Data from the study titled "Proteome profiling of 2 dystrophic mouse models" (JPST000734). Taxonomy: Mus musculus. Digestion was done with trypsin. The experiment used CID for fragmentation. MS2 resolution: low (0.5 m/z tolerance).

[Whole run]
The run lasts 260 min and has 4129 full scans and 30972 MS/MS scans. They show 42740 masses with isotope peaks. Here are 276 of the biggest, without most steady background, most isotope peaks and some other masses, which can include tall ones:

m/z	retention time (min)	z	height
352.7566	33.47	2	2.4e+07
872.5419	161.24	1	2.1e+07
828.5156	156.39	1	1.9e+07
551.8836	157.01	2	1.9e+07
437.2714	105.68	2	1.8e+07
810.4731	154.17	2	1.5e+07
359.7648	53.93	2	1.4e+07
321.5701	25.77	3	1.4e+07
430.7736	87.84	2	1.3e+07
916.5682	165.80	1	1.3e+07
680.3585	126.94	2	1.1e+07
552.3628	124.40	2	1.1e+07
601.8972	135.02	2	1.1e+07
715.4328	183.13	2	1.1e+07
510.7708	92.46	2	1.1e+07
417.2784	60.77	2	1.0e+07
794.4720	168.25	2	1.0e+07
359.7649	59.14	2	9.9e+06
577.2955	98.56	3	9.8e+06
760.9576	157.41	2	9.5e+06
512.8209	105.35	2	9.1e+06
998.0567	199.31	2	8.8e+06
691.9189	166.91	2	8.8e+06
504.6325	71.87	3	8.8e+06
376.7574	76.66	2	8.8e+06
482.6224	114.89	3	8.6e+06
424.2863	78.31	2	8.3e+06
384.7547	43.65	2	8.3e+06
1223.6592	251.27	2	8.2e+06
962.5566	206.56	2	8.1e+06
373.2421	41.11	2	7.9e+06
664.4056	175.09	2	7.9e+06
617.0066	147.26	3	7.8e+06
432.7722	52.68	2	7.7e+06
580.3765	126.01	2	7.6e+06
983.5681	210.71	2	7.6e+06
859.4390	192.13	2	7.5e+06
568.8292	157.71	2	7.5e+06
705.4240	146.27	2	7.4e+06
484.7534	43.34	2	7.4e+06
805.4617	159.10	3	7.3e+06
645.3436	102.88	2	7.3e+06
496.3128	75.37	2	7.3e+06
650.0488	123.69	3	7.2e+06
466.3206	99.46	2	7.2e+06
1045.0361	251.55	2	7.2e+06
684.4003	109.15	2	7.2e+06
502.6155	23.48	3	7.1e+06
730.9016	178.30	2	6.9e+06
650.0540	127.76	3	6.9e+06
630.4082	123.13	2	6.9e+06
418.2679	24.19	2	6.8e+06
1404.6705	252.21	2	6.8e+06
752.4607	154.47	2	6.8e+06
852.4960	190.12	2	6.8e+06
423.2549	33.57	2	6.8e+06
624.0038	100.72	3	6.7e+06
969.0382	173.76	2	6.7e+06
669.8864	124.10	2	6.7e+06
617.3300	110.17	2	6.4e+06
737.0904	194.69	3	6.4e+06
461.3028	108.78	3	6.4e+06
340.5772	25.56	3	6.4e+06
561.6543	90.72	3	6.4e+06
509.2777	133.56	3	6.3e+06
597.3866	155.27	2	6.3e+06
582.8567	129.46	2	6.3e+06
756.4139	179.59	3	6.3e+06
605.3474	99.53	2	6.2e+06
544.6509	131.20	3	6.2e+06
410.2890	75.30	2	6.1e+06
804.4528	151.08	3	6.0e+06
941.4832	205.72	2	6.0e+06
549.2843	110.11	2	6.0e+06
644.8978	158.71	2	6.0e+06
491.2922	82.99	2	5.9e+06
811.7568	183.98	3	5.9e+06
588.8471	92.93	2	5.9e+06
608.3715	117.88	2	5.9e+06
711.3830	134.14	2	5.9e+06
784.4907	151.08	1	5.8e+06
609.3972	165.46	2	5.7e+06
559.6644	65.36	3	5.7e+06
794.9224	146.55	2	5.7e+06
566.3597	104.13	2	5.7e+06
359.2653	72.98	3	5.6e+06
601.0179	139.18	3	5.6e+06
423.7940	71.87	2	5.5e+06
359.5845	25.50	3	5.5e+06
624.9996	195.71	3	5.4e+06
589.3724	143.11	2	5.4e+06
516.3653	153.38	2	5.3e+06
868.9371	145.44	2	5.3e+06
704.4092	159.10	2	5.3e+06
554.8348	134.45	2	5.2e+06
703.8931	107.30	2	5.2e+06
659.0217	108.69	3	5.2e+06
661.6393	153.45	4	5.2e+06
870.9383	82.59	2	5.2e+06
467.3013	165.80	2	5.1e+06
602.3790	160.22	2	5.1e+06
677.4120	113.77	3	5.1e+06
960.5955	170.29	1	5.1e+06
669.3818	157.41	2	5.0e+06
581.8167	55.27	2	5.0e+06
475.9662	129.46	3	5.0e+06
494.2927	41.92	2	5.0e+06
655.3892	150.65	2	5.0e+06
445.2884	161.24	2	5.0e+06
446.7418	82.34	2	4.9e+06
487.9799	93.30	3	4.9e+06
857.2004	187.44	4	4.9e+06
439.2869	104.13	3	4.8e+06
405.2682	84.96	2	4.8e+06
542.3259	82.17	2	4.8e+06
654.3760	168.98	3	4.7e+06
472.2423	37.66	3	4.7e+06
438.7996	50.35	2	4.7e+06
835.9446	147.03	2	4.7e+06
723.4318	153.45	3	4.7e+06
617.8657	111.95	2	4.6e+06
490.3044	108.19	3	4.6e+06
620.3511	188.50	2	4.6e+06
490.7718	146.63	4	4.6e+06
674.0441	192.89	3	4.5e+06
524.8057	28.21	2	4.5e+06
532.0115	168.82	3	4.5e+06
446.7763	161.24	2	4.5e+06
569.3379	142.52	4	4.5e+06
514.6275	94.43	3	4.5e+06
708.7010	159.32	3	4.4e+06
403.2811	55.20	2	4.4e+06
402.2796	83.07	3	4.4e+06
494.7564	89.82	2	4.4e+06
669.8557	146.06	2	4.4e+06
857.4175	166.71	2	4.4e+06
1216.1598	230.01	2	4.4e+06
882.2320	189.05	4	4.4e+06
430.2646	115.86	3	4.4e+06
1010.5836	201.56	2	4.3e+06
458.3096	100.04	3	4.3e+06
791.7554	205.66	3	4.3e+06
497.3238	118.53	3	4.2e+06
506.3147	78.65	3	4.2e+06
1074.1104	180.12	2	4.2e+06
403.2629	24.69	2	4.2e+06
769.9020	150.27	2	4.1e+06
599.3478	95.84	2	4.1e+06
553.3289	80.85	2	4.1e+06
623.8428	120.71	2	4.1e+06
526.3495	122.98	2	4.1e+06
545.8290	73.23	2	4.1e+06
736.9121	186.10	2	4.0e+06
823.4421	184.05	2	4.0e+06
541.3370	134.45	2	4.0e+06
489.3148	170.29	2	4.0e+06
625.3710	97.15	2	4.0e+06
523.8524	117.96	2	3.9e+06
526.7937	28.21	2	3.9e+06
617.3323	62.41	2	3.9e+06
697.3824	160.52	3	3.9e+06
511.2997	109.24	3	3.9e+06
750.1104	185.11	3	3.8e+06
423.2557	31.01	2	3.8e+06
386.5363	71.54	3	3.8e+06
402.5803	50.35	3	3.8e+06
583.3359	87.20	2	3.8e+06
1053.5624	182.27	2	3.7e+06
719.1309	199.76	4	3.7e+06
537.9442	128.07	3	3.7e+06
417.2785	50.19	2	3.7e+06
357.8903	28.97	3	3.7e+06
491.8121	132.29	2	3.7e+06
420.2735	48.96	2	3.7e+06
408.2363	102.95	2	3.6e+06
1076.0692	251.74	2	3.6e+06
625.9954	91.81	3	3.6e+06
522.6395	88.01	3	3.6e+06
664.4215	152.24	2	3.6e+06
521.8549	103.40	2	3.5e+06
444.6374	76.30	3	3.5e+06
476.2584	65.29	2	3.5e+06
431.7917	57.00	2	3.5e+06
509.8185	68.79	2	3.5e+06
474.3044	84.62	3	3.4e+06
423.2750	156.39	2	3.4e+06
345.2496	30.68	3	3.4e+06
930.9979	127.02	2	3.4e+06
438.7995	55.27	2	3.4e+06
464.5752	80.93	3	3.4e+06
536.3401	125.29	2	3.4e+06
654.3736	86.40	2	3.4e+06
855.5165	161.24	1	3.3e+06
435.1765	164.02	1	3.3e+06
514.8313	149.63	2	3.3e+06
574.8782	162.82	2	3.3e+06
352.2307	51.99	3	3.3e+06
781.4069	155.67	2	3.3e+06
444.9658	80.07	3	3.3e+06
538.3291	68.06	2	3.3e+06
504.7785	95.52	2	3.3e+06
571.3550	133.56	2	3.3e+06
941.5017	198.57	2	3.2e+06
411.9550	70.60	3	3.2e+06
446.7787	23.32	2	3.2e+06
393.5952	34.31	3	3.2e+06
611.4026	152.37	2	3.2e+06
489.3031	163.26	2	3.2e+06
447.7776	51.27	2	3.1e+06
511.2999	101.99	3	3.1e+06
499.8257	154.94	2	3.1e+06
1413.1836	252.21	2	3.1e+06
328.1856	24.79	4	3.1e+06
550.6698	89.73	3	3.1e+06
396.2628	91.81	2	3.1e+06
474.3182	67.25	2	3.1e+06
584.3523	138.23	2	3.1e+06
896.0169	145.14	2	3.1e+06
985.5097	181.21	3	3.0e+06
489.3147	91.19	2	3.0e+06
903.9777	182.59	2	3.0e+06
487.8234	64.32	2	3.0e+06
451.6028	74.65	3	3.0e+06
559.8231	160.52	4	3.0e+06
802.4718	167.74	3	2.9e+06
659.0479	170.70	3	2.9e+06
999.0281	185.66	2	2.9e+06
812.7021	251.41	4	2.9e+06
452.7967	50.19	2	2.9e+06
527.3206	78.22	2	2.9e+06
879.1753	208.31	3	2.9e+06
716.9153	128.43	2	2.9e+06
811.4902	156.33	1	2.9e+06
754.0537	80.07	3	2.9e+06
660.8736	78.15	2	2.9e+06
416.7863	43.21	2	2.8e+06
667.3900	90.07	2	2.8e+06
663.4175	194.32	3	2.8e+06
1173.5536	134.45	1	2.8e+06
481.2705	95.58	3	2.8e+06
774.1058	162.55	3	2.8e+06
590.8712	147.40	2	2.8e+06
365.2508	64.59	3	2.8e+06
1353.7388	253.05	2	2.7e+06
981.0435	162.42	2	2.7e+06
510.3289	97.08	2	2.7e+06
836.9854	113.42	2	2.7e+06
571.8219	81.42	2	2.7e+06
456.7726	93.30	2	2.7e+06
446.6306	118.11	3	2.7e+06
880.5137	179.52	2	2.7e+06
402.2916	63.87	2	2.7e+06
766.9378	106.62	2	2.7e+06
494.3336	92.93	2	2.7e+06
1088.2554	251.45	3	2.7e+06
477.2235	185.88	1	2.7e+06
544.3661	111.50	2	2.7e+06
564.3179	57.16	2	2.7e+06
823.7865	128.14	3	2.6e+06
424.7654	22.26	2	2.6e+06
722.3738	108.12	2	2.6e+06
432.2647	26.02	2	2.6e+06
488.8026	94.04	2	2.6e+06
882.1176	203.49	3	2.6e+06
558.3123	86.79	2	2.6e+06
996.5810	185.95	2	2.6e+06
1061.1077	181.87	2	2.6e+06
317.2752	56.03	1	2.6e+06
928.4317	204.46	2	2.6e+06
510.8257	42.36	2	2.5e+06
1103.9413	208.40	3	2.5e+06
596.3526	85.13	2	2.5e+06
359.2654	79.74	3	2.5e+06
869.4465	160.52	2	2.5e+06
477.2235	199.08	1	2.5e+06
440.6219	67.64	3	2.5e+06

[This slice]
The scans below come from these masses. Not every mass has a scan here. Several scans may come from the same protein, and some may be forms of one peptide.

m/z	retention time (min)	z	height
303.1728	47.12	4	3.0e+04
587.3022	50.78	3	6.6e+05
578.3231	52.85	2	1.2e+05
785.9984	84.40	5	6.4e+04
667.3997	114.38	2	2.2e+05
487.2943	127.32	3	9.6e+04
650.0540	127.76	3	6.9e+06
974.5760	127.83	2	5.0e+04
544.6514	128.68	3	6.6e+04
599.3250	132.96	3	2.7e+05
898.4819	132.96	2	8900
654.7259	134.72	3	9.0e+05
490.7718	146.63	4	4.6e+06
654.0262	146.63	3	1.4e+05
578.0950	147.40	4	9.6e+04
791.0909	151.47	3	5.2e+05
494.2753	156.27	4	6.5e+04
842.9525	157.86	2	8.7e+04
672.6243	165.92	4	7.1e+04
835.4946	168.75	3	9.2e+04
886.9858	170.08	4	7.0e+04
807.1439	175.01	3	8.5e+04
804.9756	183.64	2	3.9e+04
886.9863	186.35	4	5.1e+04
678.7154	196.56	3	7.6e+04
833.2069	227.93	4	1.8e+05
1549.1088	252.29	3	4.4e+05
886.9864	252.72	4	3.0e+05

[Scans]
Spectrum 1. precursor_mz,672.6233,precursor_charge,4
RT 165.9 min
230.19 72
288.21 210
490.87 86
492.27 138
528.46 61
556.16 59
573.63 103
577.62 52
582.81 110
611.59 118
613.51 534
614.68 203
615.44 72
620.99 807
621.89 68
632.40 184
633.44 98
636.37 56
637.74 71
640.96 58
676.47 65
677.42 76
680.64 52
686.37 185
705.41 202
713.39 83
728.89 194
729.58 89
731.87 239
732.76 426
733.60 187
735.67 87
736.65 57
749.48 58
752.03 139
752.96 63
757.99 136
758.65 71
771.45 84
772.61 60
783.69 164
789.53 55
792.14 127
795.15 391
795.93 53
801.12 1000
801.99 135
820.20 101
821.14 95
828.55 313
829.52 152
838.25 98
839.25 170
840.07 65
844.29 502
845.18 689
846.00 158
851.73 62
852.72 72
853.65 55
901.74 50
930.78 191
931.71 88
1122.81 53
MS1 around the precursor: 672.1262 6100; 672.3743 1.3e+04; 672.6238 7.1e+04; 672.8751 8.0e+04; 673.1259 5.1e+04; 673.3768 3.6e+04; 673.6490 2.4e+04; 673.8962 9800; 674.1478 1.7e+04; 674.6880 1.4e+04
Sequence: [TMT6plex]-FDK[TMT6plex]FNDK[TMT6plex]YNPVGASELR
Confidence in the match: 99%
Runners-up: none in contention
Peaks accounted for: 288.21 y2, 492.27 b2, 582.81 b8 3+, 613.51 b6 2+, 620.99 b9 3+, 632.40 y6, 633.44 y6 13C, 686.37 b11 3+, 705.41 b12 3+, 713.39 y7-H2O, 728.89 b13 3+, 731.87 y11 2+, 732.76 y15 3+, 757.99 b14 3+, 771.45 y16 3+, 789.53 y12 2+, 792.14 b7 2+, 801.12 b15 3+, 828.55 y8, 829.52 y8 13C, 930.78 b9 2+

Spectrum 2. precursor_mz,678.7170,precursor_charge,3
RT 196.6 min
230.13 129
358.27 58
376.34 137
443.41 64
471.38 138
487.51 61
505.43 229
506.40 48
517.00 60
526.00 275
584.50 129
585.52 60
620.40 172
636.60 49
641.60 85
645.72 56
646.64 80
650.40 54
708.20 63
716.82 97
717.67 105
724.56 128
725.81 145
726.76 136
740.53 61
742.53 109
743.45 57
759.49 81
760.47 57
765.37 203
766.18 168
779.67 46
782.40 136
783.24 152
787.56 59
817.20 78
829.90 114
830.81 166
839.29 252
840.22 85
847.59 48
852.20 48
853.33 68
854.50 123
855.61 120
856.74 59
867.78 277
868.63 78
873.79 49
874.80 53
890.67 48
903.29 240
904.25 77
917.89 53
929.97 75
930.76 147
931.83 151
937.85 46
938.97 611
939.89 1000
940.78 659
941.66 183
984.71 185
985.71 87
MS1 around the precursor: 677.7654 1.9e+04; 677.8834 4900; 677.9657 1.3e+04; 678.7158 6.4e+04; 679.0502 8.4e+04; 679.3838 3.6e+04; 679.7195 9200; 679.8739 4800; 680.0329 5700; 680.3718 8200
Sequence: [TMT6plex]-AGLLGTLEE[Methyl]MRDEK[TMT6plex]
Confidence in the match: 75%
Runners-up: [TMT6plex]-AGLLGTLEEMR[Methyl]DEK[TMT6plex] - 5%
Too few site-determining ions to place the modification firmly.
Peaks accounted for under the best match: 358.27 b2, 376.34 y1, 443.41 a3, 471.38 b3, 505.43 y2, 506.40 y2 13C, 526.00 y6 2+, 584.50 b4, 585.52 b4 13C, 620.40 y3, 641.60 b5, 708.20 b11 2+, 724.56 b6-H2O, 725.81 y10 2+, 742.53 b6, 743.45 b6 13C, 759.49 y4-NH3, 765.37 b12 2+, 782.40 y11 2+, 829.90 b13 2+ or y12-H2O 2+, 839.29 y12 2+, 867.78 y13 2+, 984.71 b8, 985.71 b8 13C

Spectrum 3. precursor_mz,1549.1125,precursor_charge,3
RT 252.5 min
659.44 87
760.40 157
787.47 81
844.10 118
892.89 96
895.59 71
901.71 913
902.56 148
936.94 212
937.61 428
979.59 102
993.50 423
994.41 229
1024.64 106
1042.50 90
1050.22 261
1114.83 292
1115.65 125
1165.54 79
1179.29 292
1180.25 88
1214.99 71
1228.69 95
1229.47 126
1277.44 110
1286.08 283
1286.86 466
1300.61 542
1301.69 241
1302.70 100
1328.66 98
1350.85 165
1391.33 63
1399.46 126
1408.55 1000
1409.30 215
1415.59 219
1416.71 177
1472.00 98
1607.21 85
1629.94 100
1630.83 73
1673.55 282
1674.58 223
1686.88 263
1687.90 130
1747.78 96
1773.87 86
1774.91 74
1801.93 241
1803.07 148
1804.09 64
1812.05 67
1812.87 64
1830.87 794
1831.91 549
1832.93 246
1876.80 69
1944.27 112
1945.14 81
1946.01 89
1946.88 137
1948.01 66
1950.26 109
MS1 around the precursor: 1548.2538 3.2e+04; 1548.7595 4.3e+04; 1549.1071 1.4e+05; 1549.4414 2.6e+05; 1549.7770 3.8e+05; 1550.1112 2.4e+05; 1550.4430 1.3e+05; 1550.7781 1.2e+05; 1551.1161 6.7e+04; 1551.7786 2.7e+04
Sequence: [TMT6plex]-MLGQTPTK[TMT6plex]EELDAIIEEVDEDGSGTIDFEEFLVMMVR
Confidence in the match: 99%
Runners-up: none in contention
Peaks accounted for: 659.44 b4, 760.40 b5, 787.47 b10 2+, 844.10 b11 2+ or y14 2+, 895.59 y7, 901.71 b12 2+, 936.94 b13 2+, 993.50 b14 2+, 1024.64 y8, 1050.22 b15 2+, 1114.83 b16 2+, 1179.29 b17 2+, 1228.69 b18 2+, 1286.08 b19 2+, 1300.61 y10, 1301.69 y10 13C, 1350.85 b20 2+, 1391.33 y35 3+, 1408.55 b21 2+, 1415.59 y11, 1416.71 y11 13C, 1673.55 b27 2+, 1686.88 b11 or y14, 1773.87 y15, 1774.91 y15 13C, 1801.93 b12, 1803.07 b12 13C, 1830.87 y16, 1831.91 y16 13C

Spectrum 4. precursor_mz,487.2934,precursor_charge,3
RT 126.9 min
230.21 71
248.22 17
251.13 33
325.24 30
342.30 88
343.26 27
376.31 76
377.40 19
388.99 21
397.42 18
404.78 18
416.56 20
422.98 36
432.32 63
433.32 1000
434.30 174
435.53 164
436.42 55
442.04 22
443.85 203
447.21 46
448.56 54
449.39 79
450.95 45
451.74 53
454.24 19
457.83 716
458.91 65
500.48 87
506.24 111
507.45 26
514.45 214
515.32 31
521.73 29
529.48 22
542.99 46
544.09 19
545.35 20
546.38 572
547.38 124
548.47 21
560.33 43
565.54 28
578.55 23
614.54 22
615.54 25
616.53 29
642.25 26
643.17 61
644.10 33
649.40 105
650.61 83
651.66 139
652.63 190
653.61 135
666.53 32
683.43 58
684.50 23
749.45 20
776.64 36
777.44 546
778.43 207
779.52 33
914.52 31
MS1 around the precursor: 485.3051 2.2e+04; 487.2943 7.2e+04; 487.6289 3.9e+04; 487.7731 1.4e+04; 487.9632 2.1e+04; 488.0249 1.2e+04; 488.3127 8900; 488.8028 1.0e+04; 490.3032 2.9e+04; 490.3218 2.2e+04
Sequence: [TMT6plex]-LYE[Methyl]QHLGK[TMT6plex]
Confidence in the match: 90%
Runners-up: none in contention
Peaks accounted for: 342.30 y4 2+, 376.31 y1, 377.40 y1 13C, 433.32 y2, 434.30 y2 13C, 457.83 b5 2+, 506.24 b2, 514.45 b6 2+, 542.99 b7 2+, 546.38 y3, 547.38 y3 13C, 649.40 b3, 683.43 y4, 684.50 y4 13C, 777.44 b4, 778.43 b4 13C, 914.52 b5

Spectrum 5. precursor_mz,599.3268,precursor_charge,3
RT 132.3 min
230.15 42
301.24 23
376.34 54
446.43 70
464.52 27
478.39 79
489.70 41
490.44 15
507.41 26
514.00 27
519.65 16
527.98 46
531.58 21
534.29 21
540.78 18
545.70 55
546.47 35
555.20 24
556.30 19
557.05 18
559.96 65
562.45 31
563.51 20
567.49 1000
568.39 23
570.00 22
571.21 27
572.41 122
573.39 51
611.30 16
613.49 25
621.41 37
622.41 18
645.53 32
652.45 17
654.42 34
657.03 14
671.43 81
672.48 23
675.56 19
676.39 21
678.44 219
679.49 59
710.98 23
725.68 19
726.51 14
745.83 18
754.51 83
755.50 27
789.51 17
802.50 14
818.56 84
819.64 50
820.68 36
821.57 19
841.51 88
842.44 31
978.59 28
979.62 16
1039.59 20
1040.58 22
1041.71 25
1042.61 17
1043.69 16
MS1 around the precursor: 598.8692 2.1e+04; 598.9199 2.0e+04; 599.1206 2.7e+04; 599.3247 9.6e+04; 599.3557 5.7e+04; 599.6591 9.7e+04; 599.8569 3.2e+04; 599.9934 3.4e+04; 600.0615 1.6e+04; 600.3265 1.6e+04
Sequence: [TMT6plex]-LTGAVM[Oxidation]HYGNMK[TMT6plex]
Confidence in the match: 99%
Runners-up: none in contention
Peaks accounted for: 376.34 y1, 478.39 b7 2+, 507.41 y2, 559.96 b8 2+, 572.41 b4, 573.39 b4 13C, 621.41 y3, 622.41 y3 13C, 645.53 b10 2+, 671.43 b5, 672.48 b5 13C, 678.44 y4, 679.49 y4 13C, 710.98 b11 2+, 818.56 b6, 819.64 b6 13C, 841.51 y5, 842.44 y5 13C, 978.59 y6, 979.62 y6 13C

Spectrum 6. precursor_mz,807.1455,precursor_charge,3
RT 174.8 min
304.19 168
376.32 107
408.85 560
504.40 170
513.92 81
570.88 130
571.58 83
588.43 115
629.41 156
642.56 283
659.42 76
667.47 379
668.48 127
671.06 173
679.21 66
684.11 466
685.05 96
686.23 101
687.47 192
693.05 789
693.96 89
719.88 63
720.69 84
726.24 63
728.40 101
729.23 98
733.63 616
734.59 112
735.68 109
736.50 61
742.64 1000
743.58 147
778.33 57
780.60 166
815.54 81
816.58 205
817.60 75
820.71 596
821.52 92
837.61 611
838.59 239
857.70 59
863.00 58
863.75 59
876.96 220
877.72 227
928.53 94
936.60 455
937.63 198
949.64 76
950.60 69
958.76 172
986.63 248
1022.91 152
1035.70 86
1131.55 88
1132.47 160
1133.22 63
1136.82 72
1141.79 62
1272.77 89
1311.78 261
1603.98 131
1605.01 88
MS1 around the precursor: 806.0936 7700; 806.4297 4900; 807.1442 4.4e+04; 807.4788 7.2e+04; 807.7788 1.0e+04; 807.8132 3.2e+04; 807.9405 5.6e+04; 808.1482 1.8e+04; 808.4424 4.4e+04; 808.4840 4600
Sequence: [TMT6plex]-NK[TMT6plex]DPLNE[Methyl]TVVGLYQK[TMT6plex]
Confidence in the match: 90%
Runners-up: none in contention
Peaks accounted for: 376.32 y1, 408.85 b3 2+, 504.40 y2, 513.92 b5 2+, 570.88 b6 2+, 642.56 b7 2+, 667.47 y3, 668.48 y3 13C, 684.11 b8-H2O 2+, 693.05 b8 2+ or y14 3+, 733.63 b9-H2O 2+, 742.64 b9 2+, 780.60 y4, 816.58 b3, 817.60 b3 13C, 820.71 b11 2+, 837.61 y5, 838.59 y5 13C, 876.96 b12 2+, 936.60 y6, 937.63 y6 13C, 949.64 b13-H2O 2+, 958.76 b13 2+, 1022.91 b14 2+, 1035.70 y7, 1136.82 y8, 1603.98 y12, 1605.01 y12 13C

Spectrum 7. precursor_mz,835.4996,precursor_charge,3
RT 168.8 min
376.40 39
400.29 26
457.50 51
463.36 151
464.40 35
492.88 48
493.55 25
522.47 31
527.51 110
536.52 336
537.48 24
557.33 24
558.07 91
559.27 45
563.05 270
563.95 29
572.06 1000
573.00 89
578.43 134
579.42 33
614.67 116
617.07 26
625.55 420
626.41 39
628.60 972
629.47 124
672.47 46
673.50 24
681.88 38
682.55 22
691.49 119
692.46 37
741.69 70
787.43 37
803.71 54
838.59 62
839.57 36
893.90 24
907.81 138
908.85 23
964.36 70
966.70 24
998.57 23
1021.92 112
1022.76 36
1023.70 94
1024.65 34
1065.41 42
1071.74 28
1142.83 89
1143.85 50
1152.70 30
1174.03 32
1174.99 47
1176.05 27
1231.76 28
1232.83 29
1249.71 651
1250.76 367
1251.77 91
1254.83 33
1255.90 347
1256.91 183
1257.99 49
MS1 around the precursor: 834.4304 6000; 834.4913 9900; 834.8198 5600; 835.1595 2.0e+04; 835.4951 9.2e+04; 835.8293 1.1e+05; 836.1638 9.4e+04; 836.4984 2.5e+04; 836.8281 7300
Sequence: [TMT6plex]-K[TMT6plex]VLNASAIPEGQFIDSK[TMT6plex]
Confidence in the match: 99%
Runners-up: none in contention
Peaks accounted for: 376.40 y1, 463.36 y2, 464.40 y2 13C, 492.88 b5 2+, 527.51 b6-H2O 2+, 536.52 b6 2+, 563.05 b7-H2O 2+, 572.06 b7 2+, 578.43 y3, 579.42 y3 13C, 625.55 y9 2+, 628.60 b8 2+, 681.88 y10 2+, 691.49 y4, 692.46 y4 13C, 741.69 b10 2+, 838.59 y5, 839.57 y5 13C, 907.81 b13 2+, 964.36 b14 2+, 1021.92 b15 2+, 1023.70 y7, 1024.65 y7 13C, 1065.41 b16 2+, 1071.74 b6, 1142.83 b7, 1143.85 b7 13C, 1152.70 y8, 1231.76 y9-H2O, 1249.71 y9, 1250.76 y9 13C, 1255.90 b8, 1256.91 b8 13C

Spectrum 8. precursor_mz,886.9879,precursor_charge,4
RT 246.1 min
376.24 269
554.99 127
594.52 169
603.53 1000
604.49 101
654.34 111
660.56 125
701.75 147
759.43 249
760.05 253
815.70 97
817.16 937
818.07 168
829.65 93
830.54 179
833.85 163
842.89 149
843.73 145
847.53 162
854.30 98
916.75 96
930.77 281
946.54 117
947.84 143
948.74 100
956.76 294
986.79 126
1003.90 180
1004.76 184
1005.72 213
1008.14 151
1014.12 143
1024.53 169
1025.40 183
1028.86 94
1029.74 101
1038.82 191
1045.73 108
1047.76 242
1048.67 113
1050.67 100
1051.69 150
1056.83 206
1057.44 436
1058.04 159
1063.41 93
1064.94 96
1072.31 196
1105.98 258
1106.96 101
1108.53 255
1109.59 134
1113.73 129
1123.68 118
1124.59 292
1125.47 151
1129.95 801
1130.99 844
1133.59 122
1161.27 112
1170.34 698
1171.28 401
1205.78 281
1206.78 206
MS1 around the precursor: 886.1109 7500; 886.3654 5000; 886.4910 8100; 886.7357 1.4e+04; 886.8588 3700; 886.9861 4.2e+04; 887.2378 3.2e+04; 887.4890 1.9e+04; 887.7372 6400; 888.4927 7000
Sequence: [TMT6plex]-TEGGATVTVK[TMT6plex]DDQVFSMNPPK[TMT6plex]YDK[TMT6plex] with an M+1 precursor
Confidence in the match: 90%
Runners-up: none in contention
Peaks accounted for: 376.24 y1, 554.99 y5 2+, 603.53 y6 2+, 654.34 y3, 660.56 y7 2+, 759.43 b11 2+, 817.16 b12 2+, 930.77 b14 2+, 946.54 b8, 956.76 y12 2+, 1014.12 y13 2+, 1045.73 b9, 1047.76 b16 2+, 1108.53 y5, 1109.59 y5 13C, 1170.34 b18 2+, 1205.78 y6, 1206.78 y6 13C

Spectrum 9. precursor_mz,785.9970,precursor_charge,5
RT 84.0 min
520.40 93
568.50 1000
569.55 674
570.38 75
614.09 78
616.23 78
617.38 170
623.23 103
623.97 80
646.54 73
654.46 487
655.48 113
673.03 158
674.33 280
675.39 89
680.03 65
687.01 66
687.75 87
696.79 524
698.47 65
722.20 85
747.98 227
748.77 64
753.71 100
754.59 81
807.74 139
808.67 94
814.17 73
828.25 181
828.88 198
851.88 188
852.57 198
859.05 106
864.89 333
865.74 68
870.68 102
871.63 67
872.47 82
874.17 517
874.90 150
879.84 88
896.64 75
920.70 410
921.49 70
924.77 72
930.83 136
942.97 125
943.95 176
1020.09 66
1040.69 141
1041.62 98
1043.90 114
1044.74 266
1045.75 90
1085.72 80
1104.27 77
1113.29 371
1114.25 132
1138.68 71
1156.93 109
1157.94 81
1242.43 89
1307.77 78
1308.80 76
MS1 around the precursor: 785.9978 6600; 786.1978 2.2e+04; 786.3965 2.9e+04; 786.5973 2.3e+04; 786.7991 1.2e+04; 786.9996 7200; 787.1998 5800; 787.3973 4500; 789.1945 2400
Sequence: [TMT6plex]-DGSP[Oxidation]GGK[TMT6plex]GDRGENGSP[Oxidation]GAPGAP[Oxidation]GHP[Oxidation]GPP[Oxidation]GPVGPSGK[TMT6plex]
Confidence in the match: 45%
Runners-up: [TMT6plex]-DGSP[Oxidation]GGK[TMT6plex]GDRGENGSP[Oxidation]GAP[Oxidation]GAPGHP[Oxidation]GPP[Oxidation]GPVGPSGK[TMT6plex] - 10%; [TMT6plex]-DGSP[Oxidation]GGK[TMT6plex]GDRGENGSPGAP[Oxidation]GAP[Oxidation]GHP[Oxidation]GPP[Oxidation]GPVGPSGK[TMT6plex] - 5%
Too few site-determining ions to place the modification firmly.
Peaks accounted for under the best match: 520.40 y3, 617.38 y4, 654.46 y12 2+, 674.33 y5, 675.39 y5 13C, 696.79 b18 3+, 698.47 b6-H2O, 747.98 b20 3+, 828.25 b23 3+, 852.57 y7-H2O, 870.68 y7, 871.63 y7 13C, 874.17 b24 3+, 920.70 y18 2+, 1040.69 y9, 1041.62 y9 13C, 1043.90 b18 2+, 1113.29 y23 2+, 1156.93 b21 2+, 1307.77 y12, 1308.80 y12 13C

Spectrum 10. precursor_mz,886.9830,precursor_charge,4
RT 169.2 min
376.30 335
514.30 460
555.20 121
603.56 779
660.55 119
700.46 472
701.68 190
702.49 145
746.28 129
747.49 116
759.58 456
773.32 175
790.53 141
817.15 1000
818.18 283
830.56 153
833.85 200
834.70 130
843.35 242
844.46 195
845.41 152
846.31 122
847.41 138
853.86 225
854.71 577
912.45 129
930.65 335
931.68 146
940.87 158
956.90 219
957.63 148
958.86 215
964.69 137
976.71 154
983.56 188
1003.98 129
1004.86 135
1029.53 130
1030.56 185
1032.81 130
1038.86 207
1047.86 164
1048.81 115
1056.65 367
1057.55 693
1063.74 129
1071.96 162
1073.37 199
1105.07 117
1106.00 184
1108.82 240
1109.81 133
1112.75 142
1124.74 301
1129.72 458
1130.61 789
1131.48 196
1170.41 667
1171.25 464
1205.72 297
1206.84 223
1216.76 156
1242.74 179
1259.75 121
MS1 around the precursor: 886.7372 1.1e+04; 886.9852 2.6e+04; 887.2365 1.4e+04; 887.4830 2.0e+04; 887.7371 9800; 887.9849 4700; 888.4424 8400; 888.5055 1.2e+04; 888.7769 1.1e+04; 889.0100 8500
Sequence: [TMT6plex]-TEGGATVTVK[TMT6plex]DDQVFSMN[Deamidated]PPK[TMT6plex]YDK[TMT6plex]
Confidence in the match: 80%
Runners-up: [TMT6plex]-TEGGATVTVK[TMT6plex]DDQVFSMNPPK[TMT6plex]YDK[TMT6plex] with an M+1 precursor - 10%
Peaks accounted for under the best match: 376.30 y1, 603.56 y6 2+, 746.28 b6, 759.58 b11 2+, 817.15 b12 2+, 930.65 b14 2+, 956.90 y12 2+, 1003.98 b15 2+, 1029.53 y22 3+, 1047.86 b16 2+, 1057.55 b23 3+, 1071.96 y14 2+, 1108.82 y5, 1109.81 y5 13C, 1170.41 b18 2+, 1205.72 y6, 1206.84 y6 13C

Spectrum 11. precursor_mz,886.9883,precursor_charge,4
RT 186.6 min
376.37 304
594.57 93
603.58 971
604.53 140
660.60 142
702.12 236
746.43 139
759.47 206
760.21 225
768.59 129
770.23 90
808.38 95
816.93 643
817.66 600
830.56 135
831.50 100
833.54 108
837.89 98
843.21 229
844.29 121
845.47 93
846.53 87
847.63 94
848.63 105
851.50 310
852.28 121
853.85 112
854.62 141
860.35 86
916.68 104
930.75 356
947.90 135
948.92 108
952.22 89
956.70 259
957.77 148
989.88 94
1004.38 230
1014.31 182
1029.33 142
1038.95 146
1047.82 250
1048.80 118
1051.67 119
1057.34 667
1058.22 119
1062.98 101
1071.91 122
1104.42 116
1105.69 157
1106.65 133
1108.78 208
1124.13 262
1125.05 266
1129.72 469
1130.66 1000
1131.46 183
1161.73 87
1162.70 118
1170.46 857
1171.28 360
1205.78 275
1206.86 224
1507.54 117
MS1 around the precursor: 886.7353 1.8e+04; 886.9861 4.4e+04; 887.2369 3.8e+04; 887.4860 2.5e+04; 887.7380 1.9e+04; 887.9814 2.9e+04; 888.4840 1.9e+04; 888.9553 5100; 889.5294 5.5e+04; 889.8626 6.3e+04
Sequence: [TMT6plex]-TEGGATVTVK[TMT6plex]DDQVFSMNPPK[TMT6plex]YDK[TMT6plex] with an M+1 precursor
Confidence in the match: 70%
Runners-up: [TMT6plex]-TEGGATVTVK[TMT6plex]DDQVFSMN[Deamidated]PPK[TMT6plex]YDK[TMT6plex] - 15%; [TMT6plex]-TEGGATVTVK[TMT6plex]DDQ[Deamidated]VFSMNPPK[TMT6plex]YDK[TMT6plex] - 5%
Peaks accounted for under the best match: 376.37 y1, 603.58 y6 2+, 660.60 y7 2+, 702.12 b10 2+, 746.43 b6, 759.47 b11 2+, 816.93 b12 2+, 843.21 y10 2+, 930.75 b14 2+, 956.70 y12 2+, 1004.38 b15 2+, 1014.31 y13 2+, 1047.82 b16 2+, 1057.34 b23 3+, 1071.91 y14 2+, 1108.78 y5, 1170.46 b18 2+, 1205.78 y6, 1206.86 y6 13C

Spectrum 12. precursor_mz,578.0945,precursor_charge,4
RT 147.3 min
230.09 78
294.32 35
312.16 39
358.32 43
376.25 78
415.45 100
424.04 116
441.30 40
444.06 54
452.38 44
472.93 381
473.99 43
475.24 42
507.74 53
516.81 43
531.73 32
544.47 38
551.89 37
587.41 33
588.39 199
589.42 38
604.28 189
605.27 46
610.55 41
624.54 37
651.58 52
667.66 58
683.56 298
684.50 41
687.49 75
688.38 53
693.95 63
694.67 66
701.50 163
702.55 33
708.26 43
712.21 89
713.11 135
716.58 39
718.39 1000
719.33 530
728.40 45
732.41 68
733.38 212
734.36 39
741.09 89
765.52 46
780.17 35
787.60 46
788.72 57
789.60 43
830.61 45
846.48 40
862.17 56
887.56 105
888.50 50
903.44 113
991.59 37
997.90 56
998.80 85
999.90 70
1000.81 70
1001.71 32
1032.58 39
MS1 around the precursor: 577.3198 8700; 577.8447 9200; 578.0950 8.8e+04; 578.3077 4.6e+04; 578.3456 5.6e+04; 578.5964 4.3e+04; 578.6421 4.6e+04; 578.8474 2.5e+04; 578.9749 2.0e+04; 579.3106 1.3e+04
Sequence: [TMT6plex]-K[TMT6plex]LEDE[Methyl]C[Carbamidomethyl]SELK[TMT6plex]K[TMT6plex]
Confidence in the match: 90%
Runners-up: none in contention
Peaks accounted for: 376.25 y1, 415.45 b3 2+, 424.04 y3 2+, 472.93 b4 2+, 544.47 b5 2+, 587.41 b1, 683.56 y7 2+ or b2-NH3, 733.38 y2, 734.36 y2 13C, 741.09 y8 2+, 846.48 y3, 862.17 y10 2+

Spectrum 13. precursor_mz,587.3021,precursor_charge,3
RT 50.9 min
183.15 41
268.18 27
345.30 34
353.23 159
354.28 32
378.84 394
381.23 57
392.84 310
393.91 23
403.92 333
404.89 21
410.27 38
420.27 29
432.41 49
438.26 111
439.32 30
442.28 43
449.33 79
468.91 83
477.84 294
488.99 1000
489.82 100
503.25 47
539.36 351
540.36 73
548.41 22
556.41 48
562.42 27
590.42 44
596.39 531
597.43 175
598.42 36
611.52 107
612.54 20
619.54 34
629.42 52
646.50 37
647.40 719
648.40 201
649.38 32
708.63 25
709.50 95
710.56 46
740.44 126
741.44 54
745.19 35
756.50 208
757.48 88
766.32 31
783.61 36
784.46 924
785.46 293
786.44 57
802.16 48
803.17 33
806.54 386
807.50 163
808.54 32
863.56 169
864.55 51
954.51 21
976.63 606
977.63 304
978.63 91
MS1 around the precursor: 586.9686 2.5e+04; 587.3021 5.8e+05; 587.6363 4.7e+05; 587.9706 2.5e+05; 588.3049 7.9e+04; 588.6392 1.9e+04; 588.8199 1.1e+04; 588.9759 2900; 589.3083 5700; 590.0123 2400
Sequence: [TMT6plex]-DGTSGHP[Oxidation]GPIGPP[Oxidation]GPR
Confidence in the match: 70%
Runners-up: none in contention
Peaks accounted for: 345.30 b1, 392.84 b6 2+, 403.92 y8 2+, 432.41 y9 2+, 442.28 y4, 449.33 b7 2+, 468.91 b8-H2O 2+, 477.84 b8 2+, 488.99 y10 2+, 503.25 b3, 539.36 y5, 540.36 y5 13C, 562.42 a4, 590.42 b4, 596.39 y6, 597.43 y6 13C, 611.52 b11 2+, 647.40 b5, 648.40 b5 13C, 708.63 y15 2+, 709.50 y7, 710.56 y7 13C, 756.50 a6, 784.46 b6, 785.46 b6 13C, 806.54 y8, 807.50 y8 13C, 863.56 y9, 864.55 y9 13C, 954.51 b8, 976.63 y10, 977.63 y10 13C

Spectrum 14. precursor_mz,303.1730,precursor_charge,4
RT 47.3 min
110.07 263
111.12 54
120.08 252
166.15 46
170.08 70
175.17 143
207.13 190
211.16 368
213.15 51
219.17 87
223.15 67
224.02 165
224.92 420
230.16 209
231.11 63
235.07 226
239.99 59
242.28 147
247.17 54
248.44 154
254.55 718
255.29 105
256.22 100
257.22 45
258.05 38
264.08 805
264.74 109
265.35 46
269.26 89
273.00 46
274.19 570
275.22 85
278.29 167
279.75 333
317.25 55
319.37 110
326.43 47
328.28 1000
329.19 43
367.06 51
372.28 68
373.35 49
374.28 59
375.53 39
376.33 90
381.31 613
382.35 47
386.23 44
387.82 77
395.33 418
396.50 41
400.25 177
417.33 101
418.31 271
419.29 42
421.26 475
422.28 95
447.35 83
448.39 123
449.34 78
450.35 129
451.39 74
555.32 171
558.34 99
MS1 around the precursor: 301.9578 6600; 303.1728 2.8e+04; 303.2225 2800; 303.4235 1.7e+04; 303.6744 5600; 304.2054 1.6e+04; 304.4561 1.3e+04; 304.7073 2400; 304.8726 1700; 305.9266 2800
Sequence: [TMT6plex]-STHPHFVR
Confidence in the match: 99%
Runners-up: none in contention
Peaks accounted for: 110.07 imm H, 120.08 imm F, 175.17 y1, 211.16 y3 2+, 264.08 b5 3+, 274.19 y2, 278.29 b3 2+, 279.75 y4 2+, 317.25 b1, 328.28 y5 2+, 395.33 b5 2+, 400.25 b2-H2O, 418.31 b2, 419.29 b2 13C, 421.26 y3, 422.28 y3 13C, 447.35 y7 2+, 555.32 b3, 558.34 y4

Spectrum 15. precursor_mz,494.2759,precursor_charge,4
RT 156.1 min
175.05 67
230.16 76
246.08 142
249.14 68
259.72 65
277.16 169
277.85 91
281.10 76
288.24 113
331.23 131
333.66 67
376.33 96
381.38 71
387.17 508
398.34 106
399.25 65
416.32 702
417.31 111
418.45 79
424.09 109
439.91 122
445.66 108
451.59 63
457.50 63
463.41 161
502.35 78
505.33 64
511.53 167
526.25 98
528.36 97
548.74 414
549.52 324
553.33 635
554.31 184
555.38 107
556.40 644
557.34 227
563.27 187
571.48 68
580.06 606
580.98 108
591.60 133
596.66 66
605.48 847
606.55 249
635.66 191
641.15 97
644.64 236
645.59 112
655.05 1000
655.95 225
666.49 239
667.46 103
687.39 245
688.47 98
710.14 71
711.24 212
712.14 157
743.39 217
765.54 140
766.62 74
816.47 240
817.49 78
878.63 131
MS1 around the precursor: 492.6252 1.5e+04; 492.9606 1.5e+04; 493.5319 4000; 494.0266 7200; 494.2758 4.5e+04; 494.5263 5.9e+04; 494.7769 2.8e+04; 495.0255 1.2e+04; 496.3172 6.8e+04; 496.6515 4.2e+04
Sequence: [TMT6plex]-TPGAMEHE[Methyl]LVLHQLR
Confidence in the match: 90%
Runners-up: none in contention
Peaks accounted for: 175.05 y1, 277.16 y4 2+, 288.24 y2, 331.23 b1, 333.66 y5 2+, 387.17 y9 3+, 398.34 y3-H2O, 416.32 y3, 417.31 y3 13C, 439.91 y7 2+, 502.35 y8-H2O 2+, 511.53 y8 2+, 528.36 a4, 548.74 b8 2+ or y14 3+, 553.33 y4, 554.31 y4 13C, 556.40 b4, 557.34 b4 13C, 580.06 y9 2+, 605.48 b9 2+, 644.64 y10 2+, 655.05 b10 2+, 666.49 y5, 667.46 y5 13C, 687.39 b5, 688.47 b5 13C, 710.14 y11 2+, 765.54 y6, 766.62 y6 13C, 816.47 b6, 817.49 b6 13C, 878.63 y7

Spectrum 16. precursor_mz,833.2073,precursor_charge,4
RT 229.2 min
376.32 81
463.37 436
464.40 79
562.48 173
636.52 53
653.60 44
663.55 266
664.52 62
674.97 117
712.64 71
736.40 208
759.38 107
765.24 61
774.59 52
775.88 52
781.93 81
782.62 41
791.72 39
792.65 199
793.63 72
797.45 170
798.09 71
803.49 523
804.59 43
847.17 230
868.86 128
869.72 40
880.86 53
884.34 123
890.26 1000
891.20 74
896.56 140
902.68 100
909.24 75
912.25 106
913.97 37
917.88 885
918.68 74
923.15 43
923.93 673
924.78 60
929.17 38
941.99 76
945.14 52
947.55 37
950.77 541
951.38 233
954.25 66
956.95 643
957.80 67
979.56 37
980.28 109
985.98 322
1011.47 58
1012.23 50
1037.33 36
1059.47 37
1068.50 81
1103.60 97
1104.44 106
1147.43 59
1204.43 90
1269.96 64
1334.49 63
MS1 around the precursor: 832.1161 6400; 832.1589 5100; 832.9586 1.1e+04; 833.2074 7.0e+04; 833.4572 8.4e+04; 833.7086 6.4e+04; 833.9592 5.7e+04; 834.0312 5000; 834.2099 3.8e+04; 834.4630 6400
Sequence: [TMT6plex]-EK[TMT6plex]SELK[TMT6plex]M[Oxidation]EIDDLASNMETVSK[TMT6plex]
Confidence in the match: 95%
Runners-up: none in contention
Peaks accounted for: 376.32 y1, 463.37 y2, 464.40 y2 13C, 562.48 y3, 663.55 y4, 664.52 y4 13C, 674.97 b11 3+, 736.40 b13 3+, 774.59 y5-H2O, 792.65 y5, 793.63 y5 13C, 803.49 b3 or b15 3+, 847.17 b16 3+, 890.26 b17 3+, 896.56 b9 2+, 923.93 b18 3+ or y6, 954.25 b10 2+, 956.95 b19 3+, 985.98 b20 3+, 1068.50 b12 2+, 1103.60 b13 2+, 1147.43 b14 2+, 1204.43 b15 2+, 1269.96 b16 2+, 1334.49 b17 2+

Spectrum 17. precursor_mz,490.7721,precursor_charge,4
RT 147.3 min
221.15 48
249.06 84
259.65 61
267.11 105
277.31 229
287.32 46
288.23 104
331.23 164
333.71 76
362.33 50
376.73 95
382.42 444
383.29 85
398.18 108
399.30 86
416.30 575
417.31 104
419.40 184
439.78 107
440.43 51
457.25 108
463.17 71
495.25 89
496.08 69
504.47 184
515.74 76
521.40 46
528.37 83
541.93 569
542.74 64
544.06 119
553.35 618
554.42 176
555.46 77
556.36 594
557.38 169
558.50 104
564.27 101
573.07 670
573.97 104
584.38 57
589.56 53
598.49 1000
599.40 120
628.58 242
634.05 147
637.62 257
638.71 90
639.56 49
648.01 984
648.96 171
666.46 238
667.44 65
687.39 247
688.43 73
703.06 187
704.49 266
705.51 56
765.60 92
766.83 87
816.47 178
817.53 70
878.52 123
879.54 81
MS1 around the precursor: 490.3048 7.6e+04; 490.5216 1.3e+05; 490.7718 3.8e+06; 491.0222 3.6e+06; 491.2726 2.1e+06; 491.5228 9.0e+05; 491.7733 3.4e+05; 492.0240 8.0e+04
Against scan 15, this peptide measures about 14.02 Da lighter. The peaks in common include scan 15's y3, y4, y4 2+, y5, y5 2+, y6, y7 and y7 2+. Shifted by that mass, divided by the ion's charge: scan 15's b9 2+ to 598.49, b10 2+ to 648.01, y8 2+ to 504.47, y9 2+ to 573.07, y9 3+ to 382.42.
Sequence: [TMT6plex]-TPGAMEHELVLHQLR
Confidence in the match: 99%
Runners-up: none in contention
Peaks accounted for: 277.31 y4 2+, 288.23 y2, 331.23 b1, 333.71 y5 2+, 382.42 y9 3+, 416.30 y3, 417.31 y3 13C, 439.78 y7 2+, 457.25 a3, 504.47 y8 2+, 528.37 a4, 541.93 b8 2+, 553.35 y4, 554.42 y4 13C, 556.36 b4, 557.38 b4 13C, 573.07 y9 2+, 598.49 b9 2+, 637.62 y10 2+, 648.01 b10 2+, 666.46 y5, 667.44 y5 13C, 687.39 b5, 688.43 b5 13C, 703.06 y11 2+, 704.49 b11 2+, 765.60 y6, 816.47 b6, 817.53 b6 13C, 878.52 y7, 879.54 y7 13C

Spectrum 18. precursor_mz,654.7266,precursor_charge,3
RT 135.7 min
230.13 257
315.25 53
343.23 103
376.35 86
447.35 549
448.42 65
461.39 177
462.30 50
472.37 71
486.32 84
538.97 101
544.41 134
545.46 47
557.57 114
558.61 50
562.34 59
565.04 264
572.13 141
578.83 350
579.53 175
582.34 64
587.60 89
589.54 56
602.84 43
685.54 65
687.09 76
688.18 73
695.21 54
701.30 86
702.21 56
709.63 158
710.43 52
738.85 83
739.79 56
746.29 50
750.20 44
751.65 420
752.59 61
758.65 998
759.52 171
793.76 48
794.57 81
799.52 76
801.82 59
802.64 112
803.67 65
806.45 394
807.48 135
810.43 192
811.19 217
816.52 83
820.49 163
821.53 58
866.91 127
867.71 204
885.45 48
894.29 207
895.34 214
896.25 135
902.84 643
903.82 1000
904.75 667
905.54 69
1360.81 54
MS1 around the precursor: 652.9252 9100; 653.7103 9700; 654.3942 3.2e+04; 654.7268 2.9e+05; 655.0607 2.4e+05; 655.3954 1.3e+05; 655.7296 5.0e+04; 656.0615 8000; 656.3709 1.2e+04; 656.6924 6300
Sequence: [TMT6plex]-IE[Methyl]AQNK[TMT6plex]PFDAK[TMT6plex]
Confidence in the match: 90%
Runners-up: none in contention
Peaks accounted for: 315.25 a1, 343.23 b1, 376.35 y1, 447.35 y2, 448.42 y2 13C, 486.32 b2, 544.41 y3-H2O, 545.46 y3-H2O 13C, 557.57 b3, 558.61 b3 13C, 562.34 y3, 578.83 b6 2+, 582.34 y6 2+, 685.54 b4, 701.30 b8 2+, 709.63 y4, 710.43 y4 13C, 738.85 y9 2+, 758.65 b9 2+, 799.52 b5, 806.45 y5, 807.48 y5 13C, 810.43 y10 2+

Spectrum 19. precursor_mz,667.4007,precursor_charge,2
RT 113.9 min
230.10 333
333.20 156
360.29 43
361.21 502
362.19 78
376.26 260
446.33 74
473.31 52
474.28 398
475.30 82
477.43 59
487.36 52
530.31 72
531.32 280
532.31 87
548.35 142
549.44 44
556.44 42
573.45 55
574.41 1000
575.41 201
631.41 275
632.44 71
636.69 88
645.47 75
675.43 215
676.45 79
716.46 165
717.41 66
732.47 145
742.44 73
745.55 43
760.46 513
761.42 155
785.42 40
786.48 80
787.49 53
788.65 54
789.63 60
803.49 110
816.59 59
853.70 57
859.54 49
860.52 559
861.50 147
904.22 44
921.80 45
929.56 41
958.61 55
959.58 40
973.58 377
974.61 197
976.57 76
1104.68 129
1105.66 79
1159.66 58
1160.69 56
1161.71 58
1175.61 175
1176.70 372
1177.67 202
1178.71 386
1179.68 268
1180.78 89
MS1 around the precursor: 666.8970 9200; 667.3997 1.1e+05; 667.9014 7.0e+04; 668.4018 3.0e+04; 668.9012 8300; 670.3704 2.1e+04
Sequence: [TMT6plex]-MLGQTPTK[TMT6plex]
Confidence in the match: 99%
Runners-up: none in contention
Peaks accounted for: 333.20 a1, 361.21 b1, 362.19 b1 13C, 376.26 y1, 446.33 a2, 474.28 b2, 475.30 b2 13C, 477.43 y2, 487.36 y7 2+, 531.32 b3, 532.31 b3 13C, 556.44 y3-H2O, 574.41 y3, 575.41 y3 13C, 631.41 a4, 675.43 y4, 676.45 y4 13C, 732.47 a5, 742.44 b5-H2O, 760.46 b5, 761.42 b5 13C, 785.42 y5-H2O, 786.48 y5-NH3, 787.49 y5-NH3 13C, 803.49 y5, 860.52 y6, 861.50 y6 13C, 958.61 b7, 959.58 b7 13C, 973.58 y7, 974.61 y7 13C

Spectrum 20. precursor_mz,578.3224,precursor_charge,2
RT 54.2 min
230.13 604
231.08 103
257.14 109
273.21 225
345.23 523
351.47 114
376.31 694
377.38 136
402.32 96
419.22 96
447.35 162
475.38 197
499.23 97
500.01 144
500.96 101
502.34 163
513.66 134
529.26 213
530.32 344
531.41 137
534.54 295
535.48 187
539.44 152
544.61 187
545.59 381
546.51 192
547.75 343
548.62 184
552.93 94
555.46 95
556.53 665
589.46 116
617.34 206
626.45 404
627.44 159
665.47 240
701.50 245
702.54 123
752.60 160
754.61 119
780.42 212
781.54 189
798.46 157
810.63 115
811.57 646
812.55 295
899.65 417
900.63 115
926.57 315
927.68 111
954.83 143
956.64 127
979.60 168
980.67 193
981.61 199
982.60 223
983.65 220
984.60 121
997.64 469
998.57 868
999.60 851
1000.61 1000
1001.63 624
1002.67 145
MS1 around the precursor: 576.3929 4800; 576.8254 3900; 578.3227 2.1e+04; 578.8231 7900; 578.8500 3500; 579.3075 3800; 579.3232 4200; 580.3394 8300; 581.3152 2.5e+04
Sequence: [TMT6plex]-DGTPGGPGIR
Confidence in the match: 30%
Runners-up: none in contention
Peaks accounted for: 345.23 b1 or y3, 402.32 b2, 475.38 a3, 499.23 y5, 539.44 y6-NH3, 556.53 y6, 754.61 y8, 811.57 y9, 812.55 y9 13C, 981.61 b9

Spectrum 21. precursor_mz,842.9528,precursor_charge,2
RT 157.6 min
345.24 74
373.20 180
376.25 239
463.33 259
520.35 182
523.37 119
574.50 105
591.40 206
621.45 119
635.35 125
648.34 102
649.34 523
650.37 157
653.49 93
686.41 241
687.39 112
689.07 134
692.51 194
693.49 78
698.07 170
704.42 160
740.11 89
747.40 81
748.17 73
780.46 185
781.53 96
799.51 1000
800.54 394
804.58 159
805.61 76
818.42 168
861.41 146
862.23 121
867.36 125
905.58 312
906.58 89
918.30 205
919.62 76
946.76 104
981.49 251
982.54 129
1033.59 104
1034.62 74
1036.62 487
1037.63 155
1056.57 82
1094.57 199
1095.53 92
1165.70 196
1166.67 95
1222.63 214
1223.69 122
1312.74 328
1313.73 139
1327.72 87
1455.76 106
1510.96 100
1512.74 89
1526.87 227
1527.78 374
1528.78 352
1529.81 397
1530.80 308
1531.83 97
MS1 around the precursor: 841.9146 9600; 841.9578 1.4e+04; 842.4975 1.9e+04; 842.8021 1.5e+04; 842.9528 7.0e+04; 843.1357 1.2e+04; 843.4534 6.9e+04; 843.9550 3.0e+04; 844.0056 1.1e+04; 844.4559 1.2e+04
Sequence: [TMT6plex]-E[Methyl]FEMSNLQSK[TMT6plex]
Confidence in the match: 90%
Runners-up: none in contention
Peaks accounted for: 345.24 a1, 373.20 b1, 376.25 y1, 463.33 y2, 520.35 b2, 591.40 y3, 621.45 a3, 649.34 b3, 650.37 b3 13C, 704.42 y4, 780.46 b4, 781.53 b4 13C, 818.42 y5, 867.36 b5, 905.58 y6, 906.58 y6 13C, 981.49 b6, 982.54 b6 13C, 1036.62 y7, 1037.63 y7 13C, 1094.57 b7, 1095.53 b7 13C, 1165.70 y8, 1166.67 y8 13C, 1222.63 b8, 1223.69 b8 13C, 1312.74 y9, 1313.73 y9 13C

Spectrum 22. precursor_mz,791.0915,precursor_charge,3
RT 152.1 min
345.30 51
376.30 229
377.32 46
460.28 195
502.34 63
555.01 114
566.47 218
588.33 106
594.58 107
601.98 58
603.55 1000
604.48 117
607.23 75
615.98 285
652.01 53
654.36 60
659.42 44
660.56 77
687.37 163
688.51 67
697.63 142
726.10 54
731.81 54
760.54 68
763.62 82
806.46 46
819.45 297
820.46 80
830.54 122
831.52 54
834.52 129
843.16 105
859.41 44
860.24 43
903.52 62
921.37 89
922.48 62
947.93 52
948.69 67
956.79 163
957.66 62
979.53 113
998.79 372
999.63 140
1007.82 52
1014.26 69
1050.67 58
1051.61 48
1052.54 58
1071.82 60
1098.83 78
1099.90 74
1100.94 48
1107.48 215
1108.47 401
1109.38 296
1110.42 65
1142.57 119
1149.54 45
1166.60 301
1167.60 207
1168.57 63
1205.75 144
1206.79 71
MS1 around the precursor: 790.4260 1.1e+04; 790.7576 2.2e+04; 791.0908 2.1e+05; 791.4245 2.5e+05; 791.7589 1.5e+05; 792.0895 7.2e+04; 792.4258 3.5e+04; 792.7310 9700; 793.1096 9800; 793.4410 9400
Sequence: [TMT6plex]-DDQVFSMNPPK[TMT6plex]YDK[TMT6plex]
Confidence in the match: 99%
Runners-up: none in contention
Peaks accounted for: 345.30 b1, 376.30 y1, 377.32 y1 13C, 460.28 b2, 555.01 y5 2+, 588.33 b3, 603.55 y6 2+, 654.36 y3, 659.42 a4, 660.56 y7 2+, 687.37 b4, 688.51 b4 13C, 726.10 y8 2+, 806.46 a5, 843.16 y10 2+, 859.41 b11 2+, 903.52 b6-H2O, 921.37 b6, 922.48 b6 13C, 956.79 y12 2+, 998.79 b13 2+, 1014.26 y13 2+, 1052.54 b7, 1149.54 b8-NH3, 1166.60 b8, 1167.60 b8 13C, 1205.75 y6, 1206.79 y6 13C

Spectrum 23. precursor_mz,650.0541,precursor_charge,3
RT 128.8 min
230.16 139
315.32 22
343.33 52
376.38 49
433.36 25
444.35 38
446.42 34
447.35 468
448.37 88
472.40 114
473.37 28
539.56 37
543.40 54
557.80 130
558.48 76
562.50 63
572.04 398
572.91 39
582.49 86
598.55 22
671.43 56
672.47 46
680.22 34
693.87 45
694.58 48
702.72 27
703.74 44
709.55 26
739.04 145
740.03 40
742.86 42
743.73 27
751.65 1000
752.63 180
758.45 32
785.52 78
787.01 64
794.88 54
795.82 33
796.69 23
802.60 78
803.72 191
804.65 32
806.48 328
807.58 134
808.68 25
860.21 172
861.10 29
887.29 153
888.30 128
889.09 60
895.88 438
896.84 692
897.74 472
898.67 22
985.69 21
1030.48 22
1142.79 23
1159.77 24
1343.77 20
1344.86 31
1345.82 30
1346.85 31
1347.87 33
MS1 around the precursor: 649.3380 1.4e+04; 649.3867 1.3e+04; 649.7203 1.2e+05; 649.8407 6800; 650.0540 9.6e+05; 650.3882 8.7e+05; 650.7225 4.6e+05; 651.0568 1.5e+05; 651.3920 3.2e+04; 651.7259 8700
Against scan 18, this peptide measures about 14.02 Da lighter. The peaks in common include that scan's b1, y1, y2, y3, y4, y5, y6 2+ and y9 2+. Moved by the same mass, divided by the ion's charge: that scan's b2 to 472.40, b3 to 543.40, b4 to 671.43, b5 to 785.52, b6 2+ to 572.04.
Sequence: [TMT6plex]-IEAQNK[TMT6plex]PFDAK[TMT6plex]
Confidence in the match: 99%
Runners-up: none in contention
Peaks accounted for: 315.32 a1, 343.33 b1, 376.38 y1, 444.35 a2, 447.35 y2, 448.37 y2 13C, 472.40 b2, 473.37 b2 13C, 543.40 b3, 562.50 y3, 572.04 b6 2+, 582.49 y6 2+, 671.43 b4, 709.55 y4, 739.04 y9 2+, 751.65 b9 2+, 785.52 b5, 787.01 b10 2+, 803.72 y10 2+, 806.48 y5, 807.58 y5 13C, 1142.79 b6

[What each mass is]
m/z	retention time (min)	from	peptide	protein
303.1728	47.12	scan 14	[TMT6plex]-STHPHFVR	Myh4 (or a close relative)
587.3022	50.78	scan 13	[TMT6plex]-DGTSGHP[Oxidation]GPIGPP[Oxidation]GPR (uncertain)	Col3a1, if the peptide is right
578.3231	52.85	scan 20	[TMT6plex]-DGTPGGPGIR (only a guess)	Col3a1, if the peptide is right
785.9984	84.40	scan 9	[TMT6plex]-DGSP[Oxidation]GGK[TMT6plex]GDRGENGSP[Oxidation]GAPGAP[Oxidation]GHP[Oxidation]GPP[Oxidation]GPVGPSGK[TMT6plex] (only a guess)	Col3a1, if the peptide is right
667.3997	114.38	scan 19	[TMT6plex]-MLGQTPTK[TMT6plex]	Tnnc2
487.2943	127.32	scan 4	[TMT6plex]-LYE[Methyl]QHLGK[TMT6plex]	Myh4 (or a close relative)
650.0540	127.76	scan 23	[TMT6plex]-IEAQNK[TMT6plex]PFDAK[TMT6plex]	Myh4 (or a close relative)
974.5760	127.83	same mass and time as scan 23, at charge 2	[TMT6plex]-IEAQNK[TMT6plex]PFDAK[TMT6plex]	Myh4 (or a close relative)
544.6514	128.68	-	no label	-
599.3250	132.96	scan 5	[TMT6plex]-LTGAVM[Oxidation]HYGNMK[TMT6plex]	Myh4 (or a close relative)
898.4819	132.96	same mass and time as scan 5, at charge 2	[TMT6plex]-LTGAVM[Oxidation]HYGNMK[TMT6plex]	Myh4 (or a close relative)
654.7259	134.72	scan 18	[TMT6plex]-IE[Methyl]AQNK[TMT6plex]PFDAK[TMT6plex]	Myh4 (or a close relative)
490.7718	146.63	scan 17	[TMT6plex]-TPGAMEHELVLHQLR	Myh4 (or a close relative)
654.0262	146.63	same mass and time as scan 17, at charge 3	[TMT6plex]-TPGAMEHELVLHQLR	Myh4 (or a close relative)
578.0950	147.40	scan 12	[TMT6plex]-K[TMT6plex]LEDE[Methyl]C[Carbamidomethyl]SELK[TMT6plex]K[TMT6plex]	Myh4 (or a close relative)
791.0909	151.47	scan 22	[TMT6plex]-DDQVFSMNPPK[TMT6plex]YDK[TMT6plex]	Myh4
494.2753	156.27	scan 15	[TMT6plex]-TPGAMEHE[Methyl]LVLHQLR	Myh4 (or a close relative)
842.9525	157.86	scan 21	[TMT6plex]-E[Methyl]FEMSNLQSK[TMT6plex]	Myh4 (or a close relative)
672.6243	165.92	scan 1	[TMT6plex]-FDK[TMT6plex]FNDK[TMT6plex]YNPVGASELR	Ampd1
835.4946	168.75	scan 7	[TMT6plex]-K[TMT6plex]VLNASAIPEGQFIDSK[TMT6plex]	Myh4 (or a close relative)
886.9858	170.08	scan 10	[TMT6plex]-TEGGATVTVK[TMT6plex]DDQVFSMN[Deamidated]PPK[TMT6plex]YDK[TMT6plex] (modification uncertain)	Myh4
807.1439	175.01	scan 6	[TMT6plex]-NK[TMT6plex]DPLNE[Methyl]TVVGLYQK[TMT6plex]	Myh4 (or a close relative)
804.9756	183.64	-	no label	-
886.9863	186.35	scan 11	[TMT6plex]-TEGGATVTVK[TMT6plex]DDQVFSMNPPK[TMT6plex]YDK[TMT6plex] with an M+1 precursor (modification uncertain)	Myh4
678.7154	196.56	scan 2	[TMT6plex]-AGLLGTLEE[Methyl]MRDEK[TMT6plex] (uncertain)	Myh4, if the peptide is right
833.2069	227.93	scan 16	[TMT6plex]-EK[TMT6plex]SELK[TMT6plex]M[Oxidation]EIDDLASNMETVSK[TMT6plex]	Myh4
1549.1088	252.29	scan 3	[TMT6plex]-MLGQTPTK[TMT6plex]EELDAIIEEVDEDGSGTIDFEEFLVMMVR	Tnnc2
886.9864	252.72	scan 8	[TMT6plex]-TEGGATVTVK[TMT6plex]DDQVFSMNPPK[TMT6plex]YDK[TMT6plex] with an M+1 precursor	Myh4

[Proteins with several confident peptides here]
- Scans 3 and 19: 2 peptides of Troponin C, skeletal muscle (Tnnc2, P20801). These scans cover residues 46-82 of its 160 residues.
- Scans 4, 5, 6, 7, 8, 10, 11, 12, 14, 15, 16, 17, 18, 21, 22 and 23: 12 peptides of Myosin-4 (Myh4, Q5SX39). These scans cover residues 25-35, 64-87, 355-366, 555-562, 600-614, 668-675, 684-698, 727-743, 946-956, 1088-1097 and 1224-1244 of its 1939 residues. 9 of the peptides could also come from a close relative. Scan 2 may belong here too.